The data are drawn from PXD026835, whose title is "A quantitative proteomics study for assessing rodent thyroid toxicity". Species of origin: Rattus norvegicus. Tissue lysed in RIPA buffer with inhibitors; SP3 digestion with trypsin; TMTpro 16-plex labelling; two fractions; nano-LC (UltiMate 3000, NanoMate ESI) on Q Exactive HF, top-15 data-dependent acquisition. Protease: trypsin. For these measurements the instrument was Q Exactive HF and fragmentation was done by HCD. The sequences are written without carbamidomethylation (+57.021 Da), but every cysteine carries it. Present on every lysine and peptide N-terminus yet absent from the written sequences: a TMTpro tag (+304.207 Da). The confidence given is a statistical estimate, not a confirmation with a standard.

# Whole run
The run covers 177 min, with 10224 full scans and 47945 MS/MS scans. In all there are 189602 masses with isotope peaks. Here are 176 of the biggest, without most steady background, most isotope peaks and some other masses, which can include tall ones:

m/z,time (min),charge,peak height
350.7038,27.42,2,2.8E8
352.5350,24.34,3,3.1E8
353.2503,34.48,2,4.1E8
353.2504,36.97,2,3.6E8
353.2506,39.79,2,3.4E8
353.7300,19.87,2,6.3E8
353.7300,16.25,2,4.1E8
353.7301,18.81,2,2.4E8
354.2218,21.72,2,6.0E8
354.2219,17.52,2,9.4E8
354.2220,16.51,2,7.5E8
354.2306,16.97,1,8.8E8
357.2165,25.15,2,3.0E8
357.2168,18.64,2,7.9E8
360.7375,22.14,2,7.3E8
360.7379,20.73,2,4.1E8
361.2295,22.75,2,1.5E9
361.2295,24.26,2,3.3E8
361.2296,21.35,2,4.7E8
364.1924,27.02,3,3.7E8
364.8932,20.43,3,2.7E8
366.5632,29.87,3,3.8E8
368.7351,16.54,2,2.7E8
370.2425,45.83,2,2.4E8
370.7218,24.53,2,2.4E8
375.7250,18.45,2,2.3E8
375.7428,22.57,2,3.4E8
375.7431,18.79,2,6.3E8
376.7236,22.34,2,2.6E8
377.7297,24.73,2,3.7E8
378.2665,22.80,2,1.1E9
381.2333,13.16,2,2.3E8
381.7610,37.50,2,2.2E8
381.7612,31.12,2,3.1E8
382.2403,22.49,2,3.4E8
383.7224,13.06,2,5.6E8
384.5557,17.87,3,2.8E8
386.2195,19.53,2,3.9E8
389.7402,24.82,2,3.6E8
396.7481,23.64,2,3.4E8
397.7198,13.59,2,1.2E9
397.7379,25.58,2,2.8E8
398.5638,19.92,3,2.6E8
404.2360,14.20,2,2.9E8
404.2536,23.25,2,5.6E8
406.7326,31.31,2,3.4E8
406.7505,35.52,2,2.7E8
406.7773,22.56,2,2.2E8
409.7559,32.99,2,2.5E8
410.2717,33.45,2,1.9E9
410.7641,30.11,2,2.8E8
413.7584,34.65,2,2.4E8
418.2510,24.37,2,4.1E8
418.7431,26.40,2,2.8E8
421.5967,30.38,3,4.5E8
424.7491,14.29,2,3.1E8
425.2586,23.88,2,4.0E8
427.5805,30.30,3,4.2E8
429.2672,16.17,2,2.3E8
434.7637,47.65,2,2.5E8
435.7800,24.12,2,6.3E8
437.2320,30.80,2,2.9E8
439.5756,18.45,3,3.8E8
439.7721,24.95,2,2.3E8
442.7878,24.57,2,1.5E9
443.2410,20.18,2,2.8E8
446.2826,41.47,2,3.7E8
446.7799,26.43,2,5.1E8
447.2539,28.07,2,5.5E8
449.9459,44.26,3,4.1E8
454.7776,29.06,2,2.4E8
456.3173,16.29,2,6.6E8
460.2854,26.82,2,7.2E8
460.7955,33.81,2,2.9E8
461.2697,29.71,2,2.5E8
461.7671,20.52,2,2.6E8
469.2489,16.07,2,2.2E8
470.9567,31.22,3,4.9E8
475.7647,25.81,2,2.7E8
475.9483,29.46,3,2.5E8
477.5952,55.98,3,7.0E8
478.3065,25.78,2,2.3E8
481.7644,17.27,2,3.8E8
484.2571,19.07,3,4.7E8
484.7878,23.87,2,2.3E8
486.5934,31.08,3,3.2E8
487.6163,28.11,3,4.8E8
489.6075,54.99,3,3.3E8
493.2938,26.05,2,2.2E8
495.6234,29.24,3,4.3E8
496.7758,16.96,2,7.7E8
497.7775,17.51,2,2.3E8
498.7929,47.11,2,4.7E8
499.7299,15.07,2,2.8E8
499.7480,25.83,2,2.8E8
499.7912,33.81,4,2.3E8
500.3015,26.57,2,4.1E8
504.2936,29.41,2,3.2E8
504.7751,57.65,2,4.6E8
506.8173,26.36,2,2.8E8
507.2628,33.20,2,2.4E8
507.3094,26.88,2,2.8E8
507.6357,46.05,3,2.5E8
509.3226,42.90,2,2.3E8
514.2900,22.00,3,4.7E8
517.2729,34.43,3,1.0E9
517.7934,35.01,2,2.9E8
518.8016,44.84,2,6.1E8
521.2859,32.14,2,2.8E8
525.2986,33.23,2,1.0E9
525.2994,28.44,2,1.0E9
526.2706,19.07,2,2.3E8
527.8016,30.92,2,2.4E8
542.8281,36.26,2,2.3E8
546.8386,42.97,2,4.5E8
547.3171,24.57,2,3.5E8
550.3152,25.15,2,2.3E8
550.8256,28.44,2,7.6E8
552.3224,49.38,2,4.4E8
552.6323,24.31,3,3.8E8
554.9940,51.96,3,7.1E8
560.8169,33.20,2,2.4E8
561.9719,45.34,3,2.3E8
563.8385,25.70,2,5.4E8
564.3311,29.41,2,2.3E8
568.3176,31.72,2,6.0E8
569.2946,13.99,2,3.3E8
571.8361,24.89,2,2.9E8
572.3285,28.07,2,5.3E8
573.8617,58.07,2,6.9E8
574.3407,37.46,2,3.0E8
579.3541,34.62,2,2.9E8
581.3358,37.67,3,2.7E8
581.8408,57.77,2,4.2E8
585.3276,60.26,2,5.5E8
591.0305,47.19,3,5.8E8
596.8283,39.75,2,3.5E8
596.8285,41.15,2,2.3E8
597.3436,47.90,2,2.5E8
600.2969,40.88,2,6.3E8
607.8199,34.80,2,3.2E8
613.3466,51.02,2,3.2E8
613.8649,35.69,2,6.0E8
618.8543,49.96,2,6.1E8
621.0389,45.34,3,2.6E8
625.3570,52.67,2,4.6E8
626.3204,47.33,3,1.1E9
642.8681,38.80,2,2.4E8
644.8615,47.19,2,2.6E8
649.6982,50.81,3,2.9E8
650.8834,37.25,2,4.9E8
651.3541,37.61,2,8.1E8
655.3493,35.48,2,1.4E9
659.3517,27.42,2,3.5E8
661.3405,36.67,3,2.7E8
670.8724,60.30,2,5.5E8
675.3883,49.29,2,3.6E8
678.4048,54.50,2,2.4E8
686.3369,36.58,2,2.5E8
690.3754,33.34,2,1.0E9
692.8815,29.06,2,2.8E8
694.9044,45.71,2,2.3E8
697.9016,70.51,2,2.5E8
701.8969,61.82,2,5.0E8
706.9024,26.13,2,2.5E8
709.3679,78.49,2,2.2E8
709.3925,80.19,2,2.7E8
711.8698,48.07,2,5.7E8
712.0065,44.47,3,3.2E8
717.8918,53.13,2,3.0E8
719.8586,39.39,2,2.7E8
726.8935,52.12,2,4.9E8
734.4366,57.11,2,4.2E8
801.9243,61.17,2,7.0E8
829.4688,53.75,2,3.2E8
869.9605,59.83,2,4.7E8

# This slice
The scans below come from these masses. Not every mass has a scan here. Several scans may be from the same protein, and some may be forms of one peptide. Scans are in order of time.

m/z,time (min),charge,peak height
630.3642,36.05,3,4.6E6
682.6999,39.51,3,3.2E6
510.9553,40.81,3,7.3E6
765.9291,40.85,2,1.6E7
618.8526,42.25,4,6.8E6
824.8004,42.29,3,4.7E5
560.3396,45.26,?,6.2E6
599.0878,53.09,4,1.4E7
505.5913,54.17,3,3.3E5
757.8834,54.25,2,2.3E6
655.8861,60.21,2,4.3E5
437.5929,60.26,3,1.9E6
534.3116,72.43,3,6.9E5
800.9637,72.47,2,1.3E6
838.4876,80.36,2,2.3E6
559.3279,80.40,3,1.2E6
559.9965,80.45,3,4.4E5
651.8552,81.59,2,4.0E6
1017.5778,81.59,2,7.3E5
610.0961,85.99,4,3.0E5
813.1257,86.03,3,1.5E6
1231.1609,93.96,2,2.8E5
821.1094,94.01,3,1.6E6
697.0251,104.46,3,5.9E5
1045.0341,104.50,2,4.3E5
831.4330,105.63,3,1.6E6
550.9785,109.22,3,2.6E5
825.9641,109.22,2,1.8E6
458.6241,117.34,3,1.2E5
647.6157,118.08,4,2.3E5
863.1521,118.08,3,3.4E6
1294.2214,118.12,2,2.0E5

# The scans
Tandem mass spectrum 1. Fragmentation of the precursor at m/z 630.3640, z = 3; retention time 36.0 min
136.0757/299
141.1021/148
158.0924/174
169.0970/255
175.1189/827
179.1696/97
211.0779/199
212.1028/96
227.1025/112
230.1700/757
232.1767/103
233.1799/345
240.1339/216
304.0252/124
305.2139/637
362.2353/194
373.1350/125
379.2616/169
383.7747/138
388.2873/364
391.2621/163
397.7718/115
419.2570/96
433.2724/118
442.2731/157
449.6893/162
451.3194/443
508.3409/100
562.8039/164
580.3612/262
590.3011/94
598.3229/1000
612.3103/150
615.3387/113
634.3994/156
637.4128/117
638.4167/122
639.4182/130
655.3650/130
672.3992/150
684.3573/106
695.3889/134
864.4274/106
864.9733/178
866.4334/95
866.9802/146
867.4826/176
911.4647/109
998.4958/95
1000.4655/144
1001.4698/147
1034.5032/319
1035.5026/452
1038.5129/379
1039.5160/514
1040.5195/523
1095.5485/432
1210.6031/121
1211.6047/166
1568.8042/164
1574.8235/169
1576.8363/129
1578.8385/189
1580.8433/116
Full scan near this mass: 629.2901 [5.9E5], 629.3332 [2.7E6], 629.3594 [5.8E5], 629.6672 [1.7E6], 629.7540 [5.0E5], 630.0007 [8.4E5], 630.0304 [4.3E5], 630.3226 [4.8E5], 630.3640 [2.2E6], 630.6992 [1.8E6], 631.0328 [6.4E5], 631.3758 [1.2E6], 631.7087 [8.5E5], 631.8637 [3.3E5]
Sequence: GKPSSEDEK, strong
Interpreted peaks: 305.2139 is cleaved tag; 451.3194 is y1; 1095.5485 is y7; 580.3612 is y2; 362.2353 is b1; 695.3889 is y3; 655.3650 is b7++; 397.7718 is b2++; 911.4647 is y5; 998.4958 is y6

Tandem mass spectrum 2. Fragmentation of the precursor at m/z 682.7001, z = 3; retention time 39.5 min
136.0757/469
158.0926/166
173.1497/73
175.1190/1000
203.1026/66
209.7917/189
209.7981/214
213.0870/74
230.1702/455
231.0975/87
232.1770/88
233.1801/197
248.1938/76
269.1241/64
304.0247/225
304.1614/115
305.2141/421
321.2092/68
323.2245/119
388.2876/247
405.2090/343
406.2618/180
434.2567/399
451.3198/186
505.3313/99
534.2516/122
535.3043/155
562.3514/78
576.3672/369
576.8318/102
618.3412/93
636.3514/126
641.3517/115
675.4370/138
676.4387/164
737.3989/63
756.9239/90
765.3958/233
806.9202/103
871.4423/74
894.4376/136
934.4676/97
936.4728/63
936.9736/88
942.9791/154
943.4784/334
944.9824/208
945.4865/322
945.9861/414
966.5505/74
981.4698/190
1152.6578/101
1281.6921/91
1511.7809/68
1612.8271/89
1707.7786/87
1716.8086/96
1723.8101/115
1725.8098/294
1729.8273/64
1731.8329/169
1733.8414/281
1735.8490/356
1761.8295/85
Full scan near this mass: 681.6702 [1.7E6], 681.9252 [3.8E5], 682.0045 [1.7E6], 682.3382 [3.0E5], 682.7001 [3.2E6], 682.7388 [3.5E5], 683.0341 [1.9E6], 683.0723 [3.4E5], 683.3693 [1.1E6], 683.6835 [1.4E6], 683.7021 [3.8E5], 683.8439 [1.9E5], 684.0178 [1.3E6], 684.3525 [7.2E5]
Sequence: ETTEESVKETER, very strong
Interpreted peaks: 175.1190 is y1; 305.2141 is cleaved tag; 434.2567 is b1; 405.2090 is y3; 765.3958 is b4; 981.4698 is b6; 406.2618 is a1; 158.0926 is y1-NH3; 535.3043 is b2; 894.4376 is b5; 636.3514 is b3; 534.2516 is y4; 304.1614 is y2; 641.3517 is y8++; 806.9202 is y11++; 576.8318 is y7++; 1152.6578 is y7; 618.3412 is b3-H2O; 1281.6921 is y8; 756.9239 is b8++; 1612.8271 is y11; 966.5505 is y5; 1511.7809 is y10; 737.3989 is a4

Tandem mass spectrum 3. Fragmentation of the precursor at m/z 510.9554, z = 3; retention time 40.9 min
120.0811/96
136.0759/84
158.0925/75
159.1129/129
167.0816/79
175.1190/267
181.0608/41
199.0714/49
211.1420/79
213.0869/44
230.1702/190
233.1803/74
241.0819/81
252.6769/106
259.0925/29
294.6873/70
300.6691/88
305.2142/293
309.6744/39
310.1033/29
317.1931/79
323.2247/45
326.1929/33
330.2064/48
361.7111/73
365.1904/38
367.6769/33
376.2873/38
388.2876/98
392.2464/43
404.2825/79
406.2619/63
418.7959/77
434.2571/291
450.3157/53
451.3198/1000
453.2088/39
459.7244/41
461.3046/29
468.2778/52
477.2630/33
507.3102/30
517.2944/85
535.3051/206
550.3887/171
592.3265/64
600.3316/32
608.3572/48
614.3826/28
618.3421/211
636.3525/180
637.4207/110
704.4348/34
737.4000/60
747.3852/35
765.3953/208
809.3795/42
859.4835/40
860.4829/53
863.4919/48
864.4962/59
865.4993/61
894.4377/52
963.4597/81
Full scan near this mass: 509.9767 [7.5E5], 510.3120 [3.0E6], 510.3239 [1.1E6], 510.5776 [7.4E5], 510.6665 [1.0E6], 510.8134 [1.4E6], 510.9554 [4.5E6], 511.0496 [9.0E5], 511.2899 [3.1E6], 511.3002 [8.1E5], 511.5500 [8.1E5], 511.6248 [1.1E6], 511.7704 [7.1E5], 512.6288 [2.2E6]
Against scan 2, this peptide measures about 515.23 Da lighter. The peaks in common include that scan's b1, b2, b3, b4 and b5. Shifted by that mass: scan 2's y5 to 451.3198 (y1 here), y7 to 637.4207 (y3 here).
Sequence: ETTEESVK, very strong
Interpreted peaks: 451.3198 is y1; 305.2142 is cleaved tag; 434.2571 is b1; 618.3421 is b3-H2O; 765.3953 is b4; 535.3051 is b2; 636.3525 is b3; 550.3887 is y2; 637.4207 is y3; 517.2944 is b2-H2O; 963.4597 is b6-H2O; 241.0819 is internal EE-H2O; 406.2619 is a1; 737.4000 is a4; 894.4377 is b5; 608.3572 is a3; 747.3852 is b4-H2O; 507.3102 is a2; 259.0925 is internal EE

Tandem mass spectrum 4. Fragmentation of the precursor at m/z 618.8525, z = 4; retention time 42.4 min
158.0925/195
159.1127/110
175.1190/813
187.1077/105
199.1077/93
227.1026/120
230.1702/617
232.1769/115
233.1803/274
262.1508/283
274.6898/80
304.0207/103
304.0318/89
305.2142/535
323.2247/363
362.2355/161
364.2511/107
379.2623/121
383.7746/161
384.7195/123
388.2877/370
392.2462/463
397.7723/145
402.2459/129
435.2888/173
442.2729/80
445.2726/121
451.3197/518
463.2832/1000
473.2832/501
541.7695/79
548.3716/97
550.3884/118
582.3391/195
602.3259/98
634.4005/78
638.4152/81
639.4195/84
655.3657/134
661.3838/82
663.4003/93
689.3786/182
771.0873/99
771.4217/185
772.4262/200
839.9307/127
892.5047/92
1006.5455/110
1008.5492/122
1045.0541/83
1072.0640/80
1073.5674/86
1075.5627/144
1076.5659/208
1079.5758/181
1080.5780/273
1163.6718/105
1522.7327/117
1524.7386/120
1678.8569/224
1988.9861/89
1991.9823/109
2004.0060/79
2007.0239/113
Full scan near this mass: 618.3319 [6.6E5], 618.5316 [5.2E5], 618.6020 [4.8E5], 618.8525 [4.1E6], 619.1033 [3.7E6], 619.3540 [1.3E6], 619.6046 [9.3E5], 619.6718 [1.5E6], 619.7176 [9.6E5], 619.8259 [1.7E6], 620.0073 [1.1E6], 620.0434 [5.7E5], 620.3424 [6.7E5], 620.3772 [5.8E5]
Compared with scan 1, this peptide measures about 583.31 Da heavier. The peaks in common include scan 1's b1, b2++ and b7++. Moved by the same mass: scan 1's y2 to 1163.6718 (y8 here), y7 to 1678.8569 (y13 here).
Sequence: GKPSSEDEKEAGGLR, very strong
Interpreted peaks: 175.1190 is y1; 305.2142 is cleaved tag; 473.2832 is y5; 1678.8569 is y13; 158.0925 is y1-NH3; 582.3391 is y8++; 362.2355 is b1; 397.7723 is b2++; 655.3657 is b7++; 402.2459 is y4; 839.9307 is y13++; 1163.6718 is y8; 602.3259 is y6

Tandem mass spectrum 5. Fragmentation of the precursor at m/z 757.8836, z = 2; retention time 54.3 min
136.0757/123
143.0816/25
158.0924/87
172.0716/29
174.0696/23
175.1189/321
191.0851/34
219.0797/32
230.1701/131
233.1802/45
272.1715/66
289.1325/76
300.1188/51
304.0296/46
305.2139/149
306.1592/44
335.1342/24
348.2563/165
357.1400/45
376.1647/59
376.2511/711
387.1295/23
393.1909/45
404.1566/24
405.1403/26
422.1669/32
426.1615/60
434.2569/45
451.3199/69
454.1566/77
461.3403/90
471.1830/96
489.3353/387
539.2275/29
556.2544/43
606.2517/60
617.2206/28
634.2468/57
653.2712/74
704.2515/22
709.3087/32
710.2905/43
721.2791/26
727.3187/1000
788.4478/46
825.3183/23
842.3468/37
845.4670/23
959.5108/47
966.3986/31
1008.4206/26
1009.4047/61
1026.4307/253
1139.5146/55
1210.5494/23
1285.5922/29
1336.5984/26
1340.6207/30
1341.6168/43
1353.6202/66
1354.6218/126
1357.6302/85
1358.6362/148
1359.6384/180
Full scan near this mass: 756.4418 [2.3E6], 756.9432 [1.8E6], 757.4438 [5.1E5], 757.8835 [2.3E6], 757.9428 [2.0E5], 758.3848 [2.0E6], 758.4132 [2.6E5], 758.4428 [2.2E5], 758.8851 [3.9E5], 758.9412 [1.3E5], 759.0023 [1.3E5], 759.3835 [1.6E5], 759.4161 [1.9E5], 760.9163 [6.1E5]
Sequence: AIPSDGNYSMR, very strong
Interpreted peaks: 727.3187 is y6; 376.2511 is b1; 489.3353 is b2; 175.1189 is y1; 1026.4307 is y9; 348.2563 is a1; 305.2139 is cleaved tag; 136.0757 is imm. Y; 471.1830 is internal PSDGN; 461.3403 is a2; 158.0924 is y1-NH3; 289.1325 is y2-NH3; 653.2712 is y5-NH3; 1009.4047 is y9-NH3; 376.1647 is y3-NH3; 634.2468 is internal PSDGNY; 1139.5146 is y10; 300.1188 is internal PSD; 959.5108 is b7; 788.4478 is b5; 357.1400 is internal PSDG; 393.1909 is y3; 306.1592 is y2; 710.2905 is y6-NH3; 556.2544 is y4; 842.3468 is y7; 191.0851 is internal SM-CO; 422.1669 is internal GNYS; 219.0797 is internal SM; 709.3087 is y6-H2O; 539.2275 is y4-NH3; 172.0716 is internal GN; 1008.4206 is y9-H2O; 335.1342 is internal GNY; 825.3183 is y7-NH3; 845.4670 is b6

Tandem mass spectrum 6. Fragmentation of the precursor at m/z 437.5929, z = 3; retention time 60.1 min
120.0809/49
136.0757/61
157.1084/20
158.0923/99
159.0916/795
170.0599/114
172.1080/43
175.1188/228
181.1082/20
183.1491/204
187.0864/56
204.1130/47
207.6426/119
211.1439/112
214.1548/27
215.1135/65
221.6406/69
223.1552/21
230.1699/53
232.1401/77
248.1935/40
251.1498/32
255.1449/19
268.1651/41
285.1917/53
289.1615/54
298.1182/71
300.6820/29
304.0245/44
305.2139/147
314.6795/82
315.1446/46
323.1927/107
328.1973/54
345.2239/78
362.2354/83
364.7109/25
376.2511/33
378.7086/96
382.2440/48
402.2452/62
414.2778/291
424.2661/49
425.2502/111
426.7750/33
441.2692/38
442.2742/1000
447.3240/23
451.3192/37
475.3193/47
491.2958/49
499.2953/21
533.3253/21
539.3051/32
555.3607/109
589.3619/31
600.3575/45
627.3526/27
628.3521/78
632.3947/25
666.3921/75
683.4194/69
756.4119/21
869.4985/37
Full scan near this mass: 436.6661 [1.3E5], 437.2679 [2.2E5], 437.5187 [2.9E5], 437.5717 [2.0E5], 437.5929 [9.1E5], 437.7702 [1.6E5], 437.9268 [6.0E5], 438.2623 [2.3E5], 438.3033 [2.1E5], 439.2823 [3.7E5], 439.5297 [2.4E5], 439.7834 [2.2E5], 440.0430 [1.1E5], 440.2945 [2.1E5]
Sequence: HWQIPLGR, very strong
Interpreted peaks: 442.2742 is b1; 159.0916 is imm. W; 414.2778 is a1; 175.1188 is y1; 183.1491 is internal IP-CO; 305.2139 is cleaved tag; 211.1439 is internal IP; 425.2502 is y4-NH3; 555.3607 is y5; 158.0923 is y1-NH3; 378.7086 is b3++; 314.6795 is b2++; 628.3521 is b2; 345.2239 is y3; 232.1401 is y2; 666.3921 is y6-NH3; 221.6406 is b1++; 683.4194 is y6; 215.1135 is y2-NH3; 328.1973 is y3-NH3; 424.2661 is y4-H2O; 315.1446 is internal WQ; 600.3575 is a2; 268.1651 is internal PLG; 869.4985 is b4; 756.4119 is b3; 157.1084 is y1-H2O

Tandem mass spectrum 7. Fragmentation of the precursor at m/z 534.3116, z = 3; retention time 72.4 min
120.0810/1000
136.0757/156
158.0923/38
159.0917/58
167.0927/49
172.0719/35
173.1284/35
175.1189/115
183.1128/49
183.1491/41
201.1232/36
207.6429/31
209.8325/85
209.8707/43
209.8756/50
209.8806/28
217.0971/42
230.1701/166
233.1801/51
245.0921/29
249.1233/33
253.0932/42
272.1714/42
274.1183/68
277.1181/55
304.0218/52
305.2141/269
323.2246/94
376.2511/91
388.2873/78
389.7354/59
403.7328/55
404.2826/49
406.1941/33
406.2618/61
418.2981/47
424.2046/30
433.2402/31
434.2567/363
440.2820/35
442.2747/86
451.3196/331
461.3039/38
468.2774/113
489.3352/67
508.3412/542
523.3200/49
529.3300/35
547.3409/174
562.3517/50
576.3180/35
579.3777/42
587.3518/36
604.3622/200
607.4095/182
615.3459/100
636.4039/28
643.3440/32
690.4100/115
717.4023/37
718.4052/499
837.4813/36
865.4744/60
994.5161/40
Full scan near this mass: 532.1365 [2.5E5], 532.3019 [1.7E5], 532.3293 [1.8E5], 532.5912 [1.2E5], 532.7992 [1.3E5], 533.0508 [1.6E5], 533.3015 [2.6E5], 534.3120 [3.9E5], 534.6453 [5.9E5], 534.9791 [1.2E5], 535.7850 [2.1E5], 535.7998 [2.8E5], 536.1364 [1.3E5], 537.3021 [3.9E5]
Sequence: EIGNFEVGK, very strong
Interpreted peaks: 120.0810 is imm. F; 508.3412 is y2; 718.4052 is b4; 434.2567 is b1; 451.3196 is y1; 305.2141 is cleaved tag; 604.3622 is b3; 607.4095 is y3; 547.3409 is b2; 690.4100 is a4; 406.2618 is a1; 865.4744 is b5; 277.1181 is internal FE; 994.5161 is b6; 837.4813 is a5; 529.3300 is b2-H2O; 172.0719 is internal GN; 249.1233 is internal FE-CO

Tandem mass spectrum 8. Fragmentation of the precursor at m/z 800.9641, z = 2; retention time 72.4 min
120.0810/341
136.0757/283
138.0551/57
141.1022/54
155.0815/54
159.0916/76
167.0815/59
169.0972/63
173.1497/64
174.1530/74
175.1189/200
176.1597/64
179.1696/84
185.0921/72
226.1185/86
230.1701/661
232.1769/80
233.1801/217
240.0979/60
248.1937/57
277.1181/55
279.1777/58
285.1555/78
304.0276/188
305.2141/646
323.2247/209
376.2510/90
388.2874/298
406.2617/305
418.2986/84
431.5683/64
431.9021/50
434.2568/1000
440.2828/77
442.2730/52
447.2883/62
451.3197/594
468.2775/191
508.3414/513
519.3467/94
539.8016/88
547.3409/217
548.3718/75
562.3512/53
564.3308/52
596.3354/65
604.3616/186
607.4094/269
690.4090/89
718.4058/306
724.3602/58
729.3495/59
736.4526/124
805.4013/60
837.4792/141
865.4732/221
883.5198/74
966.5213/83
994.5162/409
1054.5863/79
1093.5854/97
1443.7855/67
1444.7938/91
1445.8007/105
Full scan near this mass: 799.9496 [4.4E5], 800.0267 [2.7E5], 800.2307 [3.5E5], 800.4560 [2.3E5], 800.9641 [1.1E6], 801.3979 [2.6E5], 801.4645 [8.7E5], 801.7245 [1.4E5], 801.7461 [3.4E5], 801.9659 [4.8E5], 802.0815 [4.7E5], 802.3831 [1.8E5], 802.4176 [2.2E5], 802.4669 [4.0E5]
Same neutral mass as scan 7, at another charge and at about the same time. Recurring here: that scan's b2, b3, b4, b5, b6, y1, y2 and y3.
Sequence: EIGNFEVGK, very strong
Interpreted peaks: 434.2568 is b1; 305.2141 is cleaved tag; 451.3197 is y1; 508.3414 is y2; 994.5162 is b6; 120.0810 is imm. F; 718.4058 is b4; 406.2617 is a1; 607.4094 is y3; 865.4732 is b5; 547.3409 is b2; 604.3616 is b3; 837.4792 is a5; 736.4526 is y4; 1093.5854 is b7; 519.3467 is a2; 690.4090 is a4; 966.5213 is a6; 1054.5863 is y7; 285.1555 is internal IGN; 883.5198 is y5; 277.1181 is internal FE

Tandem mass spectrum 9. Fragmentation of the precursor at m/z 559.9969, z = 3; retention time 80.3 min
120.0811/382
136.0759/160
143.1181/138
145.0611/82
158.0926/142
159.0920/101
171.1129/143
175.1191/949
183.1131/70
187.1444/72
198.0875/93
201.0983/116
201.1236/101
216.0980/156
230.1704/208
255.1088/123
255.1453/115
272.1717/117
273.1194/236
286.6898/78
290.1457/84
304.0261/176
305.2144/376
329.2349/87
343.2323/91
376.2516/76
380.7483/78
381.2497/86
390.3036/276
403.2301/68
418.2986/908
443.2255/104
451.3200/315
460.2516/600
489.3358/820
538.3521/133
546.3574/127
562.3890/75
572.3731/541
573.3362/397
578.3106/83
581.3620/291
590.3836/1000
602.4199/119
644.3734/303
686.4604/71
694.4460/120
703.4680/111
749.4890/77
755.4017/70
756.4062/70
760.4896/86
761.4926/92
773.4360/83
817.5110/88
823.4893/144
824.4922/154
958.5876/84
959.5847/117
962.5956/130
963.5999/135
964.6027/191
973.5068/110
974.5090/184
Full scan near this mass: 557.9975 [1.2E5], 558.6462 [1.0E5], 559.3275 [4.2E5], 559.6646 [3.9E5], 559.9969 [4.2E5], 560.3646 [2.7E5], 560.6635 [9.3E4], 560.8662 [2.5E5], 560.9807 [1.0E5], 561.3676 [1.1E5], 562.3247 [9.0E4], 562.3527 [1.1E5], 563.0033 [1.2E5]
Sequence: LATLGGSQALGLDR selected as M+2, very strong
Interpreted peaks: 590.3836 is b3; 175.1191 is y1; 418.2986 is b1; 489.3358 is b2; 460.2516 is y4; 572.3731 is b3-H2O; 573.3362 is y5; 305.2144 is cleaved tag; 644.3734 is y6; 390.3036 is a1; 273.1194 is y2-NH3; 974.5090 is y10 M+1; 216.0980 is internal SQ; 171.1129 is internal LG; 158.0926 is y1-NH3; 143.1181 is internal LG-CO; 703.4680 is b4; 973.5068 is y10; 443.2255 is y4-NH3; 198.0875 is internal SQ-H2O; 761.4926 is b5 M+1; 817.5110 is b6; 760.4896 is b5; 290.1457 is y2; 145.0611 is internal GS; 562.3890 is a3; 756.4062 is y7-NH3 M+1; 755.4017 is y7-NH3; 403.2301 is y3

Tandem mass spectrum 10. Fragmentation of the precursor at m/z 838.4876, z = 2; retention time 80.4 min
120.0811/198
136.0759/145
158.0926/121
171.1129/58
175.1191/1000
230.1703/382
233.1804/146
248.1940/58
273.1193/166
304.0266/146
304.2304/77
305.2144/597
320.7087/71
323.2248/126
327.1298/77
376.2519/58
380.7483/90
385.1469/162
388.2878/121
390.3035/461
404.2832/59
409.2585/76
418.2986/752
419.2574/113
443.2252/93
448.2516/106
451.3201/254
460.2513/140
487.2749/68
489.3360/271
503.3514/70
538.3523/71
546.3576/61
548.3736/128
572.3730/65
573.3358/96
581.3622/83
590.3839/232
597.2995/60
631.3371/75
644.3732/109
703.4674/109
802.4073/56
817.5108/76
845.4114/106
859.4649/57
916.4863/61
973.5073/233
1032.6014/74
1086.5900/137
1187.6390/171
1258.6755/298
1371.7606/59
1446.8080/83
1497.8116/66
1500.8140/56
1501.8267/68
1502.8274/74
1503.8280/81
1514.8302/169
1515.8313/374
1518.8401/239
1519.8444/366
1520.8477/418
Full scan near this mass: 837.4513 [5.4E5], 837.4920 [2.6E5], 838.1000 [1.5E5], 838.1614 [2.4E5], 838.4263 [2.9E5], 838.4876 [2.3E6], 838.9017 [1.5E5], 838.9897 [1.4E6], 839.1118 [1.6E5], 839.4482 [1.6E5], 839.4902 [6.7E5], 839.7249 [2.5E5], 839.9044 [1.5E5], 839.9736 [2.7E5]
Sequence: LATLGGSQALGLDR, very strong
Interpreted peaks: 175.1191 is y1; 418.2986 is b1; 305.2144 is cleaved tag; 390.3035 is a1; 1258.6755 is y13; 489.3360 is b2; 973.5073 is y10; 590.3839 is b3; 1187.6390 is y12; 273.1193 is y2-NH3; 460.2513 is y4; 1086.5900 is y11; 158.0926 is y1-NH3; 644.3732 is y6; 703.4674 is b4; 573.3358 is y5; 443.2252 is y4-NH3; 817.5108 is b6; 1032.6014 is b8; 572.3730 is b3-H2O; 916.4863 is y9; 171.1129 is internal LG; 859.4649 is y8

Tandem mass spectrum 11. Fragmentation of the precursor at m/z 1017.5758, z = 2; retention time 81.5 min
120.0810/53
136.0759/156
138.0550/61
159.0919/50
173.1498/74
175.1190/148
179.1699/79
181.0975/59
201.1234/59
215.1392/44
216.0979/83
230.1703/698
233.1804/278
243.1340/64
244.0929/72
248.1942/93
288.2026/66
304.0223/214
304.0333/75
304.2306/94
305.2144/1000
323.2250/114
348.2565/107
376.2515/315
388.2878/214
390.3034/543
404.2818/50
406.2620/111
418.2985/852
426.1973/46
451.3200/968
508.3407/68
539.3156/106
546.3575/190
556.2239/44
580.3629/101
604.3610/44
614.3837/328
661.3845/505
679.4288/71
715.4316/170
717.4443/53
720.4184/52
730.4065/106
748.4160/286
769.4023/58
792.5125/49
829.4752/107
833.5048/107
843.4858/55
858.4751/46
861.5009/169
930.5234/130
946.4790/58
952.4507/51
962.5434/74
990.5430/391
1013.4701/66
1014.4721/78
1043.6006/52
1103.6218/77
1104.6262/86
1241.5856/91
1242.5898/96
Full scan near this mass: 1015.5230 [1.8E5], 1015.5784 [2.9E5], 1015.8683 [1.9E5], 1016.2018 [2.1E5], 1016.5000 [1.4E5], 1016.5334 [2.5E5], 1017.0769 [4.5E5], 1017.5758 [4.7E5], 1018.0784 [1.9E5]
Sequence: IQDSLEITNTYK selected as M+1, very strong
Interpreted peaks: 305.2144 is cleaved tag; 451.3200 is y1; 418.2985 is b1; 390.3034 is a1; 661.3845 is b3; 990.5430 is b6; 614.3837 is y2; 748.4160 is b4; 546.3575 is b2; 715.4316 is y3; 861.5009 is b5; 136.0759 is imm. Y; 930.5234 is y5; 833.5048 is a5; 829.4752 is y4; 730.4065 is b4-H2O; 1104.6262 is b7 M+1; 216.0979 is internal TN; 1103.6218 is b7; 962.5434 is a6; 244.0929 is internal QD; 243.1340 is internal LE; 201.1234 is internal SL; 843.4858 is b5-H2O; 1043.6006 is y6; 720.4184 is a4; 215.1392 is internal IT

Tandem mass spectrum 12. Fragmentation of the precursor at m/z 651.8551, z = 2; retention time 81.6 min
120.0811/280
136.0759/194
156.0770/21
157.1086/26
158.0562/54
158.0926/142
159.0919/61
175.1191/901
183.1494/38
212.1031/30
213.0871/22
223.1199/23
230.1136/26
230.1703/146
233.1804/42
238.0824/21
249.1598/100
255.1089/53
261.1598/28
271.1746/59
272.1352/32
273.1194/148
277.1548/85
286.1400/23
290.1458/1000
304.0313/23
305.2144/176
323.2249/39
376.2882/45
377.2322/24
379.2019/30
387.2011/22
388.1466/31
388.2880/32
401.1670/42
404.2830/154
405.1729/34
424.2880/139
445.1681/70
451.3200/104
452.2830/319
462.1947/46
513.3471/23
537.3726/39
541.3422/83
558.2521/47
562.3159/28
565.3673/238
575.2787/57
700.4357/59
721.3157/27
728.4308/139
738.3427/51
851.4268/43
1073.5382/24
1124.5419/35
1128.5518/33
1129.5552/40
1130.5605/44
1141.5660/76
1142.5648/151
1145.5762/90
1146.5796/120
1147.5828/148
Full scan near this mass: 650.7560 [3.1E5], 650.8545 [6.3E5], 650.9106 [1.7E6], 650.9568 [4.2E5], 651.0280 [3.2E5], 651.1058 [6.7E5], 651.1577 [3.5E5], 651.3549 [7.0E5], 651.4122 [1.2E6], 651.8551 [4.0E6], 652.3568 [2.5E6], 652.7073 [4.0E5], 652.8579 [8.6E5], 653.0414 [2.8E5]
Sequence: FLYLGDDR, very strong
Interpreted peaks: 290.1458 is y2; 175.1191 is y1; 452.2830 is b1; 120.0811 is imm. F; 565.3673 is b2; 136.0759 is imm. Y; 305.2144 is cleaved tag; 273.1194 is y2-NH3; 158.0926 is y1-NH3; 424.2880 is a1; 728.4308 is b3; 249.1598 is internal LY-CO; 277.1548 is internal LY; 445.1681 is y4-NH3; 700.4357 is a3; 575.2787 is y5; 738.3427 is y6; 558.2521 is y5-NH3; 462.1947 is y4; 851.4268 is y7; 401.1670 is internal LGDD; 537.3726 is a2; 405.1729 is y3; 272.1352 is y2-H2O; 388.1466 is y3-NH3; 721.3157 is y6-NH3; 157.1086 is y1-H2O; 286.1400 is internal LGD

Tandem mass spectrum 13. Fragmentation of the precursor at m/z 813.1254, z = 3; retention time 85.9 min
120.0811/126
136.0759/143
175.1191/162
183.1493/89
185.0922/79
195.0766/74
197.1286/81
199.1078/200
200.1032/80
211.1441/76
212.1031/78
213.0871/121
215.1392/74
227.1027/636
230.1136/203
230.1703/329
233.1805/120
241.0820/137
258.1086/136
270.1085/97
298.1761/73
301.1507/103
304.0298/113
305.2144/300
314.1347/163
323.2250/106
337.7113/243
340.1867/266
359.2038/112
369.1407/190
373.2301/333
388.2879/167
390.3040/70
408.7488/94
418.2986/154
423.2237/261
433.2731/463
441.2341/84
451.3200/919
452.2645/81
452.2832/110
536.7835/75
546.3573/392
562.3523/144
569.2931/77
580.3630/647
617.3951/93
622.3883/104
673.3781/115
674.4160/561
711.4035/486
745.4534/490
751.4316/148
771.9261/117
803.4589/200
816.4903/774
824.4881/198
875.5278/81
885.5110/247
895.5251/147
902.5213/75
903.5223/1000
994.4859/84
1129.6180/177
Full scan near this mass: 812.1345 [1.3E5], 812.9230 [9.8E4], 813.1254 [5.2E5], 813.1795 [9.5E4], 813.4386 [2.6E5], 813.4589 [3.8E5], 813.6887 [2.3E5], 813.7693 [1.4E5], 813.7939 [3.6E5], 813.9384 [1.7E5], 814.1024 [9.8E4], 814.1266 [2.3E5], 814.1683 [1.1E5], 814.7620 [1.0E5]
Sequence: QLQAASPELTQAALMEK, very strong
Interpreted peaks: 903.5223 is b6; 451.3200 is y1; 816.4903 is b5; 580.3630 is y2; 227.1027 is internal PE; 674.4160 is b3; 745.4534 is b4; 711.4035 is y3; 433.2731 is b1; 546.3573 is b2; 305.2144 is cleaved tag; 340.1867 is internal PEL; 885.5110 is b6-H2O; 230.1136 is internal TQ; 199.1078 is internal PE-CO; 824.4881 is y4; 1129.6180 is b8; 314.1347 is internal SPE; 895.5251 is y5; 562.3523 is y2-H2O; 301.1507 is internal TQA; 441.2341 is internal PELT; 875.5278 is a6; 197.1286 is internal LT-H2O; 200.1032 is internal QA; 185.0922 is internal SP; 212.1031 is internal TQ-H2O; 569.2931 is internal PELTQ; 215.1392 is internal LT

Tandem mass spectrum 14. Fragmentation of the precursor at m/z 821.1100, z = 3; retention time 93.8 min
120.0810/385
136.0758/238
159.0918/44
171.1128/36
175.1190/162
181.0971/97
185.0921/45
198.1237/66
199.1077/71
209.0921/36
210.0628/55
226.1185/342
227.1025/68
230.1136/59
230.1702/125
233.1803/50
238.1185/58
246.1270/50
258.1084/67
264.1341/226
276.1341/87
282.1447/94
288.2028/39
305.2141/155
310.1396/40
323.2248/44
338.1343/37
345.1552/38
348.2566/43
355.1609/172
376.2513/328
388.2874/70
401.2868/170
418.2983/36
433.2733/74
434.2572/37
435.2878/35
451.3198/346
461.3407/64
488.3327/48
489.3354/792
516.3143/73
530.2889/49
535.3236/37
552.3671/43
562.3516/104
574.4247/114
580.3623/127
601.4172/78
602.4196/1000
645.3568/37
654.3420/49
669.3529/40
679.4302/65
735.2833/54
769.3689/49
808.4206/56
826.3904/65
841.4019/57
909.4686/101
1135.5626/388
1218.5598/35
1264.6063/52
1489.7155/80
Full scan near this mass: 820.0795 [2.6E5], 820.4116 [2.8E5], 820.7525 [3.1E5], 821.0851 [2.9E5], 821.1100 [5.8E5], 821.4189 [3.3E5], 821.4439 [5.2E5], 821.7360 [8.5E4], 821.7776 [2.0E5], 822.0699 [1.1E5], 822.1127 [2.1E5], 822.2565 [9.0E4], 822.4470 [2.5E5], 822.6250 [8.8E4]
Sequence: ALIPTTAPQEPETYEDIIR, very strong
Interpreted peaks: 602.4196 is b3; 489.3354 is b2; 1135.5626 is y9; 226.1185 is internal PQ; 376.2513 is b1; 136.0758 is imm. Y; 355.1609 is internal PQE; 401.2868 is y3; 175.1190 is y1; 305.2141 is cleaved tag; 574.4247 is a3; 909.4686 is y7; 181.0971 is internal PT-H2O; 1489.7155 is y12; 516.3143 is y4; 199.1077 is internal PT; 227.1025 is internal EP; 258.1084 is internal QE; 198.1237 is internal PQ-CO; 461.3407 is a2; 230.1136 is internal QE-CO; 808.4206 is y6; 735.2833 is internal PETYED; 1264.6063 is y10; 348.2566 is a1; 288.2028 is y2; 645.3568 is y5; 209.0921 is internal EP-H2O; 171.1128 is internal PT-CO

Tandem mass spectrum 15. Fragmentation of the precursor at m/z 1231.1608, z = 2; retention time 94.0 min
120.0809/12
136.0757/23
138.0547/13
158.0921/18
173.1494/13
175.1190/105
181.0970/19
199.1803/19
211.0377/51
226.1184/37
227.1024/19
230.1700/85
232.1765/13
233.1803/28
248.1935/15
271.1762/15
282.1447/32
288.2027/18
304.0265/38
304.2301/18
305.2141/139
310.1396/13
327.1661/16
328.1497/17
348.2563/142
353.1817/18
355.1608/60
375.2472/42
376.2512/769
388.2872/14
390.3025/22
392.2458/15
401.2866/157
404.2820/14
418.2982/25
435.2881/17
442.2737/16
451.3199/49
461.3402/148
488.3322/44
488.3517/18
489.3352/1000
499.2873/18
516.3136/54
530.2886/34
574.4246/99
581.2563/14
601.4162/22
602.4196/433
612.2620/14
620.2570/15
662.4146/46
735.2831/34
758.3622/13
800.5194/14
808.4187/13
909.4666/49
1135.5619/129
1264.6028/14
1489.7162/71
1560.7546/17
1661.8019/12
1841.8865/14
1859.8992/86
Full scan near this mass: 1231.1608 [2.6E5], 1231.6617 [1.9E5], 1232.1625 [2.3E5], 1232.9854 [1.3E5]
Same neutral mass as scan 14, in a different charge state and at about the same time. Recurring here: scan 14's y2, y3, y4, y6, y7, y9, y10 and y12.
Sequence: ALIPTTAPQEPETYEDIIR, very strong
Interpreted peaks: 489.3352 is b2; 376.2512 is b1; 602.4196 is b3; 401.2866 is y3; 461.3402 is a2; 348.2563 is a1; 305.2141 is cleaved tag; 1135.5619 is y9; 175.1190 is y1; 574.4246 is a3; 1859.8992 is y16; 1489.7162 is y12; 355.1608 is internal PQE; 516.3136 is y4; 909.4666 is y7; 226.1184 is internal PQ; 735.2831 is internal PETYED; 136.0757 is imm. Y; 227.1024 is internal EP; 499.2873 is y4-NH3; 158.0921 is y1-NH3; 288.2027 is y2; 328.1497 is internal PET; 1560.7546 is y13; 271.1762 is y2-NH3; 620.2570 is internal PETYE; 1841.8865 is y16-H2O; 800.5194 is b5; 581.2563 is internal PQEPE; 1264.6028 is y10; 808.4187 is y6; 310.1396 is internal PET-H2O; 1661.8019 is y14

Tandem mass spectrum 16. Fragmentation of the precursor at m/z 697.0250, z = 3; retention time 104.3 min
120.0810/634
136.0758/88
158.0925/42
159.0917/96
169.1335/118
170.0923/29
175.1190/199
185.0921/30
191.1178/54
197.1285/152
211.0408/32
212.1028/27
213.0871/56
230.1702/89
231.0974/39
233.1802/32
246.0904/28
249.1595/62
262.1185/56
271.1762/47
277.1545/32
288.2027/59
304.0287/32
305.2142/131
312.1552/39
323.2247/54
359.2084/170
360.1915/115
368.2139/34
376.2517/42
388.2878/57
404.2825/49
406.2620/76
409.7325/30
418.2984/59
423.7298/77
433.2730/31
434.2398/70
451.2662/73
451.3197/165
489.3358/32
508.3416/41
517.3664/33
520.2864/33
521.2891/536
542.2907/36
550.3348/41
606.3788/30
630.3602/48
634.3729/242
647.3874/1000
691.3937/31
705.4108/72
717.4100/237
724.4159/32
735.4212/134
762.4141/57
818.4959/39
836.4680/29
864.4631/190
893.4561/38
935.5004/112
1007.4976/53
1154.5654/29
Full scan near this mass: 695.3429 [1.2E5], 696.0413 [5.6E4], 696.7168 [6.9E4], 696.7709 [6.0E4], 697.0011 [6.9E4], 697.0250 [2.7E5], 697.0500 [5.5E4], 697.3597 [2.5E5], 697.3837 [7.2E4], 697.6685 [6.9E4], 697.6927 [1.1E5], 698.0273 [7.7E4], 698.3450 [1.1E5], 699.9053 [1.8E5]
Sequence: TDLTEAFNMDPVYLR, very strong
Interpreted peaks: 647.3874 is y5; 120.0810 is imm. F; 521.2891 is b2; 634.3729 is b3; 717.4100 is b4-H2O; 175.1190 is y1; 864.4631 is b5; 197.1285 is internal PV; 735.4212 is b4; 305.2142 is cleaved tag; 169.1335 is internal PV-CO; 360.1915 is internal PVY; 935.5004 is b6; 136.0758 is imm. Y; 406.2620 is b1; 451.2662 is y3; 434.2398 is y3-NH3; 249.1595 is internal YL-CO; 288.2027 is y2; 762.4141 is y6; 213.0871 is internal DP; 262.1185 is internal FN; 1007.4976 is y8; 630.3602 is y5-NH3; 271.1762 is y2-NH3; 158.0925 is y1-NH3; 550.3348 is y4; 312.1552 is internal DPV; 231.0974 is internal TE; 893.4561 is y7; 277.1545 is internal YL; 606.3788 is a3; 185.0921 is internal DP-CO; 836.4680 is a5; 1154.5654 is y9; 246.0904 is internal NM

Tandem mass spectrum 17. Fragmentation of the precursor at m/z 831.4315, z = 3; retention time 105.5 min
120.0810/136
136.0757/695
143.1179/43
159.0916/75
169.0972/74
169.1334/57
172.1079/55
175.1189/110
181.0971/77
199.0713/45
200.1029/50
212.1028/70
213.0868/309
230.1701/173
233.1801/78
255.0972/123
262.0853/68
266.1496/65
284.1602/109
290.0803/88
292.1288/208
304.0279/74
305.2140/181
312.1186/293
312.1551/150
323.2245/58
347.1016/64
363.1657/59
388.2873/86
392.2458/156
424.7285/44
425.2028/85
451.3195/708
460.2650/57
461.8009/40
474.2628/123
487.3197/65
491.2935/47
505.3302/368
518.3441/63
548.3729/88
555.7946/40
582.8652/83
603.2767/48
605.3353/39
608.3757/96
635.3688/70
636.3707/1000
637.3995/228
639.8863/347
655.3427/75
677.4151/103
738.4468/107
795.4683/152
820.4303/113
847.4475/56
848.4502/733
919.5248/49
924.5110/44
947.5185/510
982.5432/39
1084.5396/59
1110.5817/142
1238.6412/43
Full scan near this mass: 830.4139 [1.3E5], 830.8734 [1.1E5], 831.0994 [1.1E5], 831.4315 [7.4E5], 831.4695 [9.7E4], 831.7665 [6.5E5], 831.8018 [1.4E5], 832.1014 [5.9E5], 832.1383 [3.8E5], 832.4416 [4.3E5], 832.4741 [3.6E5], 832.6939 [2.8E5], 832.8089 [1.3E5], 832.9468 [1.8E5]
Sequence: SLMPDVYQAVCEGTWK, very strong
Interpreted peaks: 636.3707 is b3; 848.4502 is b5; 451.3195 is y1; 136.0757 is imm. Y; 947.5185 is b6; 505.3302 is b2; 213.0868 is internal PD; 637.3995 is y2; 292.1288 is internal YQ; 305.2140 is cleaved tag; 392.2458 is b1; 795.4683 is y4; 312.1551 is internal PDV; 1110.5817 is b7; 738.4468 is y3; 608.3757 is a3; 290.0803 is internal CE; 159.0916 is imm. W; 262.0853 is internal CE-CO; 487.3197 is b2-H2O; 347.1016 is internal CEG; 1084.5396 is y6; 363.1657 is internal YQA; 172.1079 is internal QA-CO; 200.1029 is internal QA; 919.5248 is a6; 603.2767 is internal PDVYQ; 924.5110 is y5; 1238.6412 is b8

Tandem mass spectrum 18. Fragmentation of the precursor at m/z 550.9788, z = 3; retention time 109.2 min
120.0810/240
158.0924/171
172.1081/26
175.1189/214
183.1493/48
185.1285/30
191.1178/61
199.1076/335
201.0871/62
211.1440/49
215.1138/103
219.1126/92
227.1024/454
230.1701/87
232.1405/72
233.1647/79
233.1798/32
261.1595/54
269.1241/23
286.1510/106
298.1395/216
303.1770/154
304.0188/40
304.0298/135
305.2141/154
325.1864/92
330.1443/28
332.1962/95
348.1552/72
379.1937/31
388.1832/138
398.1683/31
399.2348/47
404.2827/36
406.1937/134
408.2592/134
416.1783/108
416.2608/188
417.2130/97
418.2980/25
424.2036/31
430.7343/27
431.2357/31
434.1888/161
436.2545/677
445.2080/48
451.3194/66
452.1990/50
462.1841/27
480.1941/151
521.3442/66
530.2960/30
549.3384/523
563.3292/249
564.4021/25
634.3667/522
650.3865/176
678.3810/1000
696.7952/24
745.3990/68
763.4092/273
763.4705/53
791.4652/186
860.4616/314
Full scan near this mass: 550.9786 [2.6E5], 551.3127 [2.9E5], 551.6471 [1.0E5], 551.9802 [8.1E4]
Sequence: MLELPEAFLAGR, very strong
Interpreted peaks: 678.3810 is b3; 436.2545 is b1; 549.3384 is b2; 634.3667 is y6; 227.1024 is internal PE; 199.1076 is internal PE-CO; 860.4616 is y8; 763.4092 is y7; 563.3292 is y5; 120.0810 is imm. F; 298.1395 is internal PEA; 175.1189 is y1; 416.2608 is y4; 791.4652 is b4; 650.3865 is a3; 158.0924 is y1-NH3; 303.1770 is y3; 305.2141 is cleaved tag; 408.2592 is a1; 286.1510 is y3-NH3; 215.1138 is y2-NH3; 332.1962 is internal AFL; 219.1126 is internal AF; 325.1864 is y9+++; 233.1647 is internal FL-CO; 348.1552 is internal EAF; 232.1405 is y2; 745.3990 is y7-H2O; 521.3442 is a2; 201.0871 is internal EA; 191.1178 is internal AF-CO; 261.1595 is internal FL; 763.4705 is a4; 211.1440 is internal LP; 445.2080 is internal PEAF; 183.1493 is internal LP-CO; 399.2348 is y4-NH3; 185.1285 is internal LA; 330.1443 is internal EAF-H2O; 430.7343 is y8++

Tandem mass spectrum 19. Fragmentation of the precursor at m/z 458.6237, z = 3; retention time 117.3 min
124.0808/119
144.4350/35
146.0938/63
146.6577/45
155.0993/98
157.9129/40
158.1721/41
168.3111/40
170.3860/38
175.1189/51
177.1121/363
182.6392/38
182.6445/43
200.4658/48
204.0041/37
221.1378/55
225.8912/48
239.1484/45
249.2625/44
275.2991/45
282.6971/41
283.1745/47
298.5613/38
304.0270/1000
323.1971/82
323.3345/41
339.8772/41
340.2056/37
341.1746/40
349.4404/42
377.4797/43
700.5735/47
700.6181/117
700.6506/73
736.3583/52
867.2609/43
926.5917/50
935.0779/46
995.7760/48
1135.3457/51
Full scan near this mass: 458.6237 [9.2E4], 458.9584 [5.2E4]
Sequence: not identified

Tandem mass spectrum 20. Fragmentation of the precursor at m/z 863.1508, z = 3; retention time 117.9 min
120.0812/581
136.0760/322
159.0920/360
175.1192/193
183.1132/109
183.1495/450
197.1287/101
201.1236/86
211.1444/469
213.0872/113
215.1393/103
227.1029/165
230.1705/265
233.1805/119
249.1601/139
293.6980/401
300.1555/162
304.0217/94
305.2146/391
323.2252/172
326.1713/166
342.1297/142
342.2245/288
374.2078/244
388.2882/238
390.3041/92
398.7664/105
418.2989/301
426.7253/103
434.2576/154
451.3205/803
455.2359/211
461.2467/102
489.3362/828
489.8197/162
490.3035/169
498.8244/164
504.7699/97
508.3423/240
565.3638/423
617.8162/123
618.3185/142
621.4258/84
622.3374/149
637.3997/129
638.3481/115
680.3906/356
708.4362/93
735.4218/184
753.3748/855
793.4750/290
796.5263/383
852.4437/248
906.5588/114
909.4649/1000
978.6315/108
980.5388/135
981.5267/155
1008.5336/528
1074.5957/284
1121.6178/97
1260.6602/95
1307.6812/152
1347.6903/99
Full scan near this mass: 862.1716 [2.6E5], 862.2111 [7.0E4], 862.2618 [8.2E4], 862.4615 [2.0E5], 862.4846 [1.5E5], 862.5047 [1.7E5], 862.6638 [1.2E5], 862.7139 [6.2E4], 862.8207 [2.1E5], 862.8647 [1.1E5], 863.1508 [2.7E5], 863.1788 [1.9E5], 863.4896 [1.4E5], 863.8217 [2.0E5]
Sequence: EGFDVGVIADPLYILDNK selected as M+1, very strong
Interpreted peaks: 909.4649 is b6; 753.3748 is b4; 451.3205 is y1; 120.0812 is imm. F; 1008.5336 is b7; 565.3638 is y2; 305.2146 is cleaved tag; 680.3906 is y3; 136.0760 is imm. Y; 793.4750 is y4; 852.4437 is b5; 374.2078 is internal PLY; 326.1713 is internal DPL; 300.1555 is internal IAD; 434.2576 is b1; 1307.6812 is b10; 980.5388 is a7; 638.3481 is b3; 906.5588 is y5; 1121.6178 is b8

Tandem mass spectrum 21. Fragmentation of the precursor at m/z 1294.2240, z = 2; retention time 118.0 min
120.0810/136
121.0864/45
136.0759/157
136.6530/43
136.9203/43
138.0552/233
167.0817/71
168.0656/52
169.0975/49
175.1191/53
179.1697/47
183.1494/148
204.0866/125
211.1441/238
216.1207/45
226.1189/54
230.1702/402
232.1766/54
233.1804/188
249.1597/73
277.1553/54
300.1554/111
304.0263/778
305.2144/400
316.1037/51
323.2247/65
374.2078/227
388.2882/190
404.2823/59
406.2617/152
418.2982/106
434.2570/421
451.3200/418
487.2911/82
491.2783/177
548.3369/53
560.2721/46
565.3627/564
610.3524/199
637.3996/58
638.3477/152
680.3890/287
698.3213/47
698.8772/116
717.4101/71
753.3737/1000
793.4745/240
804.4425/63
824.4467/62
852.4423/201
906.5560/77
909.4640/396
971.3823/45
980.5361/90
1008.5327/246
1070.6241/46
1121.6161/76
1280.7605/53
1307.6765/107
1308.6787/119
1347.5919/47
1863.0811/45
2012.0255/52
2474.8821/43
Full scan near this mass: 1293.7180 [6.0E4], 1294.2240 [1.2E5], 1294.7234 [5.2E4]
Sequence: EGFDVGVIADPLYILDNK selected as M+1, very strong
Interpreted peaks: 753.3737 is b4; 565.3627 is y2; 434.2570 is b1; 451.3200 is y1; 305.2144 is cleaved tag; 909.4640 is b6; 680.3890 is y3; 1008.5327 is b7; 793.4745 is y4; 211.1441 is internal PL; 374.2078 is internal PLY; 852.4423 is b5; 610.3524 is a3; 491.2783 is b2; 136.0759 is imm. Y; 638.3477 is b3; 406.2617 is a1; 183.1494 is internal PL-CO; 120.0810 is imm. F; 1308.6787 is b10 M+1; 300.1554 is internal IAD; 1307.6765 is b10; 980.5361 is a7; 487.2911 is internal PLYI; 906.5560 is y5; 1121.6161 is b8; 249.1597 is internal LY-CO; 824.4467 is a5; 277.1553 is internal LY; 548.3369 is y2-NH3

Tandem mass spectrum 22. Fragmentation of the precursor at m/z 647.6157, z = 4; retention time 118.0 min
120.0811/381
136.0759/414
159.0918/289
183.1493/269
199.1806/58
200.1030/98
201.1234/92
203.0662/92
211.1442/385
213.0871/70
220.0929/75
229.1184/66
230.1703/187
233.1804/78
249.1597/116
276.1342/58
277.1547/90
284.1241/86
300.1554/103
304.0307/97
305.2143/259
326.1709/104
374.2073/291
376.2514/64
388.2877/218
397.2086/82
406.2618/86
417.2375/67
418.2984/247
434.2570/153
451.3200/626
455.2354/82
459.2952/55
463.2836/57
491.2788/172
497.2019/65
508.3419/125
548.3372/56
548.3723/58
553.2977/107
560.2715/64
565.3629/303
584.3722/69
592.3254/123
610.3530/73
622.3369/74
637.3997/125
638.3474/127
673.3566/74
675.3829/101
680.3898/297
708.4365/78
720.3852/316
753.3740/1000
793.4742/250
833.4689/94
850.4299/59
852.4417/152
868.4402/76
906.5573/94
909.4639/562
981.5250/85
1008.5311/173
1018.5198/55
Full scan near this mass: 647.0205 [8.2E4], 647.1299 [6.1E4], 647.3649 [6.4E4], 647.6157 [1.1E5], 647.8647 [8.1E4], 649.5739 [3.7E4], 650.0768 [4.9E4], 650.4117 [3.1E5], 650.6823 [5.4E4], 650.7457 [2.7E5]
Sequence: EGFDVGVIADPLYILDNK selected as M+1, very strong
Interpreted peaks: 753.3740 is b4; 451.3200 is y1; 909.4639 is b6; 136.0759 is imm. Y; 211.1442 is internal PL; 120.0811 is imm. F; 565.3629 is y2; 680.3898 is y3; 374.2073 is internal PLY; 183.1493 is internal PL-CO; 305.2143 is cleaved tag; 793.4742 is y4; 1008.5311 is b7; 491.2788 is b2; 434.2570 is b1; 852.4417 is b5; 638.3474 is b3; 249.1597 is internal LY-CO; 326.1709 is internal DPL; 300.1554 is internal IAD; 906.5573 is y5; 201.1234 is internal LD-CO; 277.1547 is internal LY; 406.2618 is a1; 284.1241 is internal ADP; 397.2086 is internal IADP; 610.3530 is a3; 213.0871 is internal DP; 229.1184 is internal LD; 463.2836 is a2; 548.3372 is y2-NH3

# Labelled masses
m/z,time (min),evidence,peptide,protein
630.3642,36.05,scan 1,GKPSSEDEK,Slc39a7
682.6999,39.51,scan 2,ETTEESVKETER,Gda
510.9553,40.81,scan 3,ETTEESVK,Gda
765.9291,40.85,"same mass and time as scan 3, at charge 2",ETTEESVK,Gda
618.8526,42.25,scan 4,GKPSSEDEKEAGGLR,Slc39a7
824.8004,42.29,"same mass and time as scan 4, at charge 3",GKPSSEDEKEAGGLR,Slc39a7
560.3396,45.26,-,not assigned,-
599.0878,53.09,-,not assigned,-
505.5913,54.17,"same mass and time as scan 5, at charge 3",AIPSDGNYSMR,Ddc
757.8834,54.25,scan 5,AIPSDGNYSMR,Ddc
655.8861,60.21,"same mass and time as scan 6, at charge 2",HWQIPLGR,Ddc
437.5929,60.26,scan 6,HWQIPLGR,Ddc
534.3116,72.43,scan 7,EIGNFEVGK,Gda
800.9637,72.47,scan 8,EIGNFEVGK,Gda
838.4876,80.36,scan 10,LATLGGSQALGLDR,Gda
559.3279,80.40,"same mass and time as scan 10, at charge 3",LATLGGSQALGLDR,Gda
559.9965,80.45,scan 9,LATLGGSQALGLDR selected as M+2,Gda
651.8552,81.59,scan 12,FLYLGDDR,Gda
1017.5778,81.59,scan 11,IQDSLEITNTYK selected as M+1,Slc27a5
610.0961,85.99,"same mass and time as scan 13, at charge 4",QLQAASPELTQAALMEK,Ddc
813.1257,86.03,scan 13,QLQAASPELTQAALMEK,Ddc
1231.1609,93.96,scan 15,ALIPTTAPQEPETYEDIIR,Ddc
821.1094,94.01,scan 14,ALIPTTAPQEPETYEDIIR,Ddc
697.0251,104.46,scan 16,TDLTEAFNMDPVYLR,Ddc
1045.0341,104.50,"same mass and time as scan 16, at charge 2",TDLTEAFNMDPVYLR,Ddc
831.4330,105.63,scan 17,SLMPDVYQAVCEGTWK,Slc27a5
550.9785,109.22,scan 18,MLELPEAFLAGR,Ddc
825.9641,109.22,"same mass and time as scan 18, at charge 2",MLELPEAFLAGR,Ddc
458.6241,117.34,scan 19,not assigned,-
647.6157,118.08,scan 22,EGFDVGVIADPLYILDNK selected as M+1,Slc27a5
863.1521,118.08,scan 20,EGFDVGVIADPLYILDNK selected as M+1,Slc27a5
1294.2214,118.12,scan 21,EGFDVGVIADPLYILDNK selected as M+1,Slc27a5

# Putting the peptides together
- Scans 1 and 4: 2 peptides of Zinc transporter SLC39A7 (Slc39a7, Q6MGB4). These scans cover residues 272-286 of its 468 residues.
- Scans 2, 3, 7, 8, 9, 10 and 12: 5 peptides of Guanine deaminase (Gda, Q9WTT6). These scans cover residues 182-193, 371-393 and 428-435 of its 454 residues.
- Scans 5, 6, 13, 14, 15, 16 and 18: 6 peptides of Aromatic-L-amino-acid decarboxylase (Ddc, P14173). These scans cover residues 40-58, 125-136, 166-182, 208-218, 320-334 and 348-355 of its 480 residues.
- Scans 11, 17, 20, 21 and 22: 3 peptides of Long-chain fatty acid transport protein 5 (Slc27a5, Q9ES38). These scans cover residues 631-642, 651-668 and 674-689 of its 690 residues.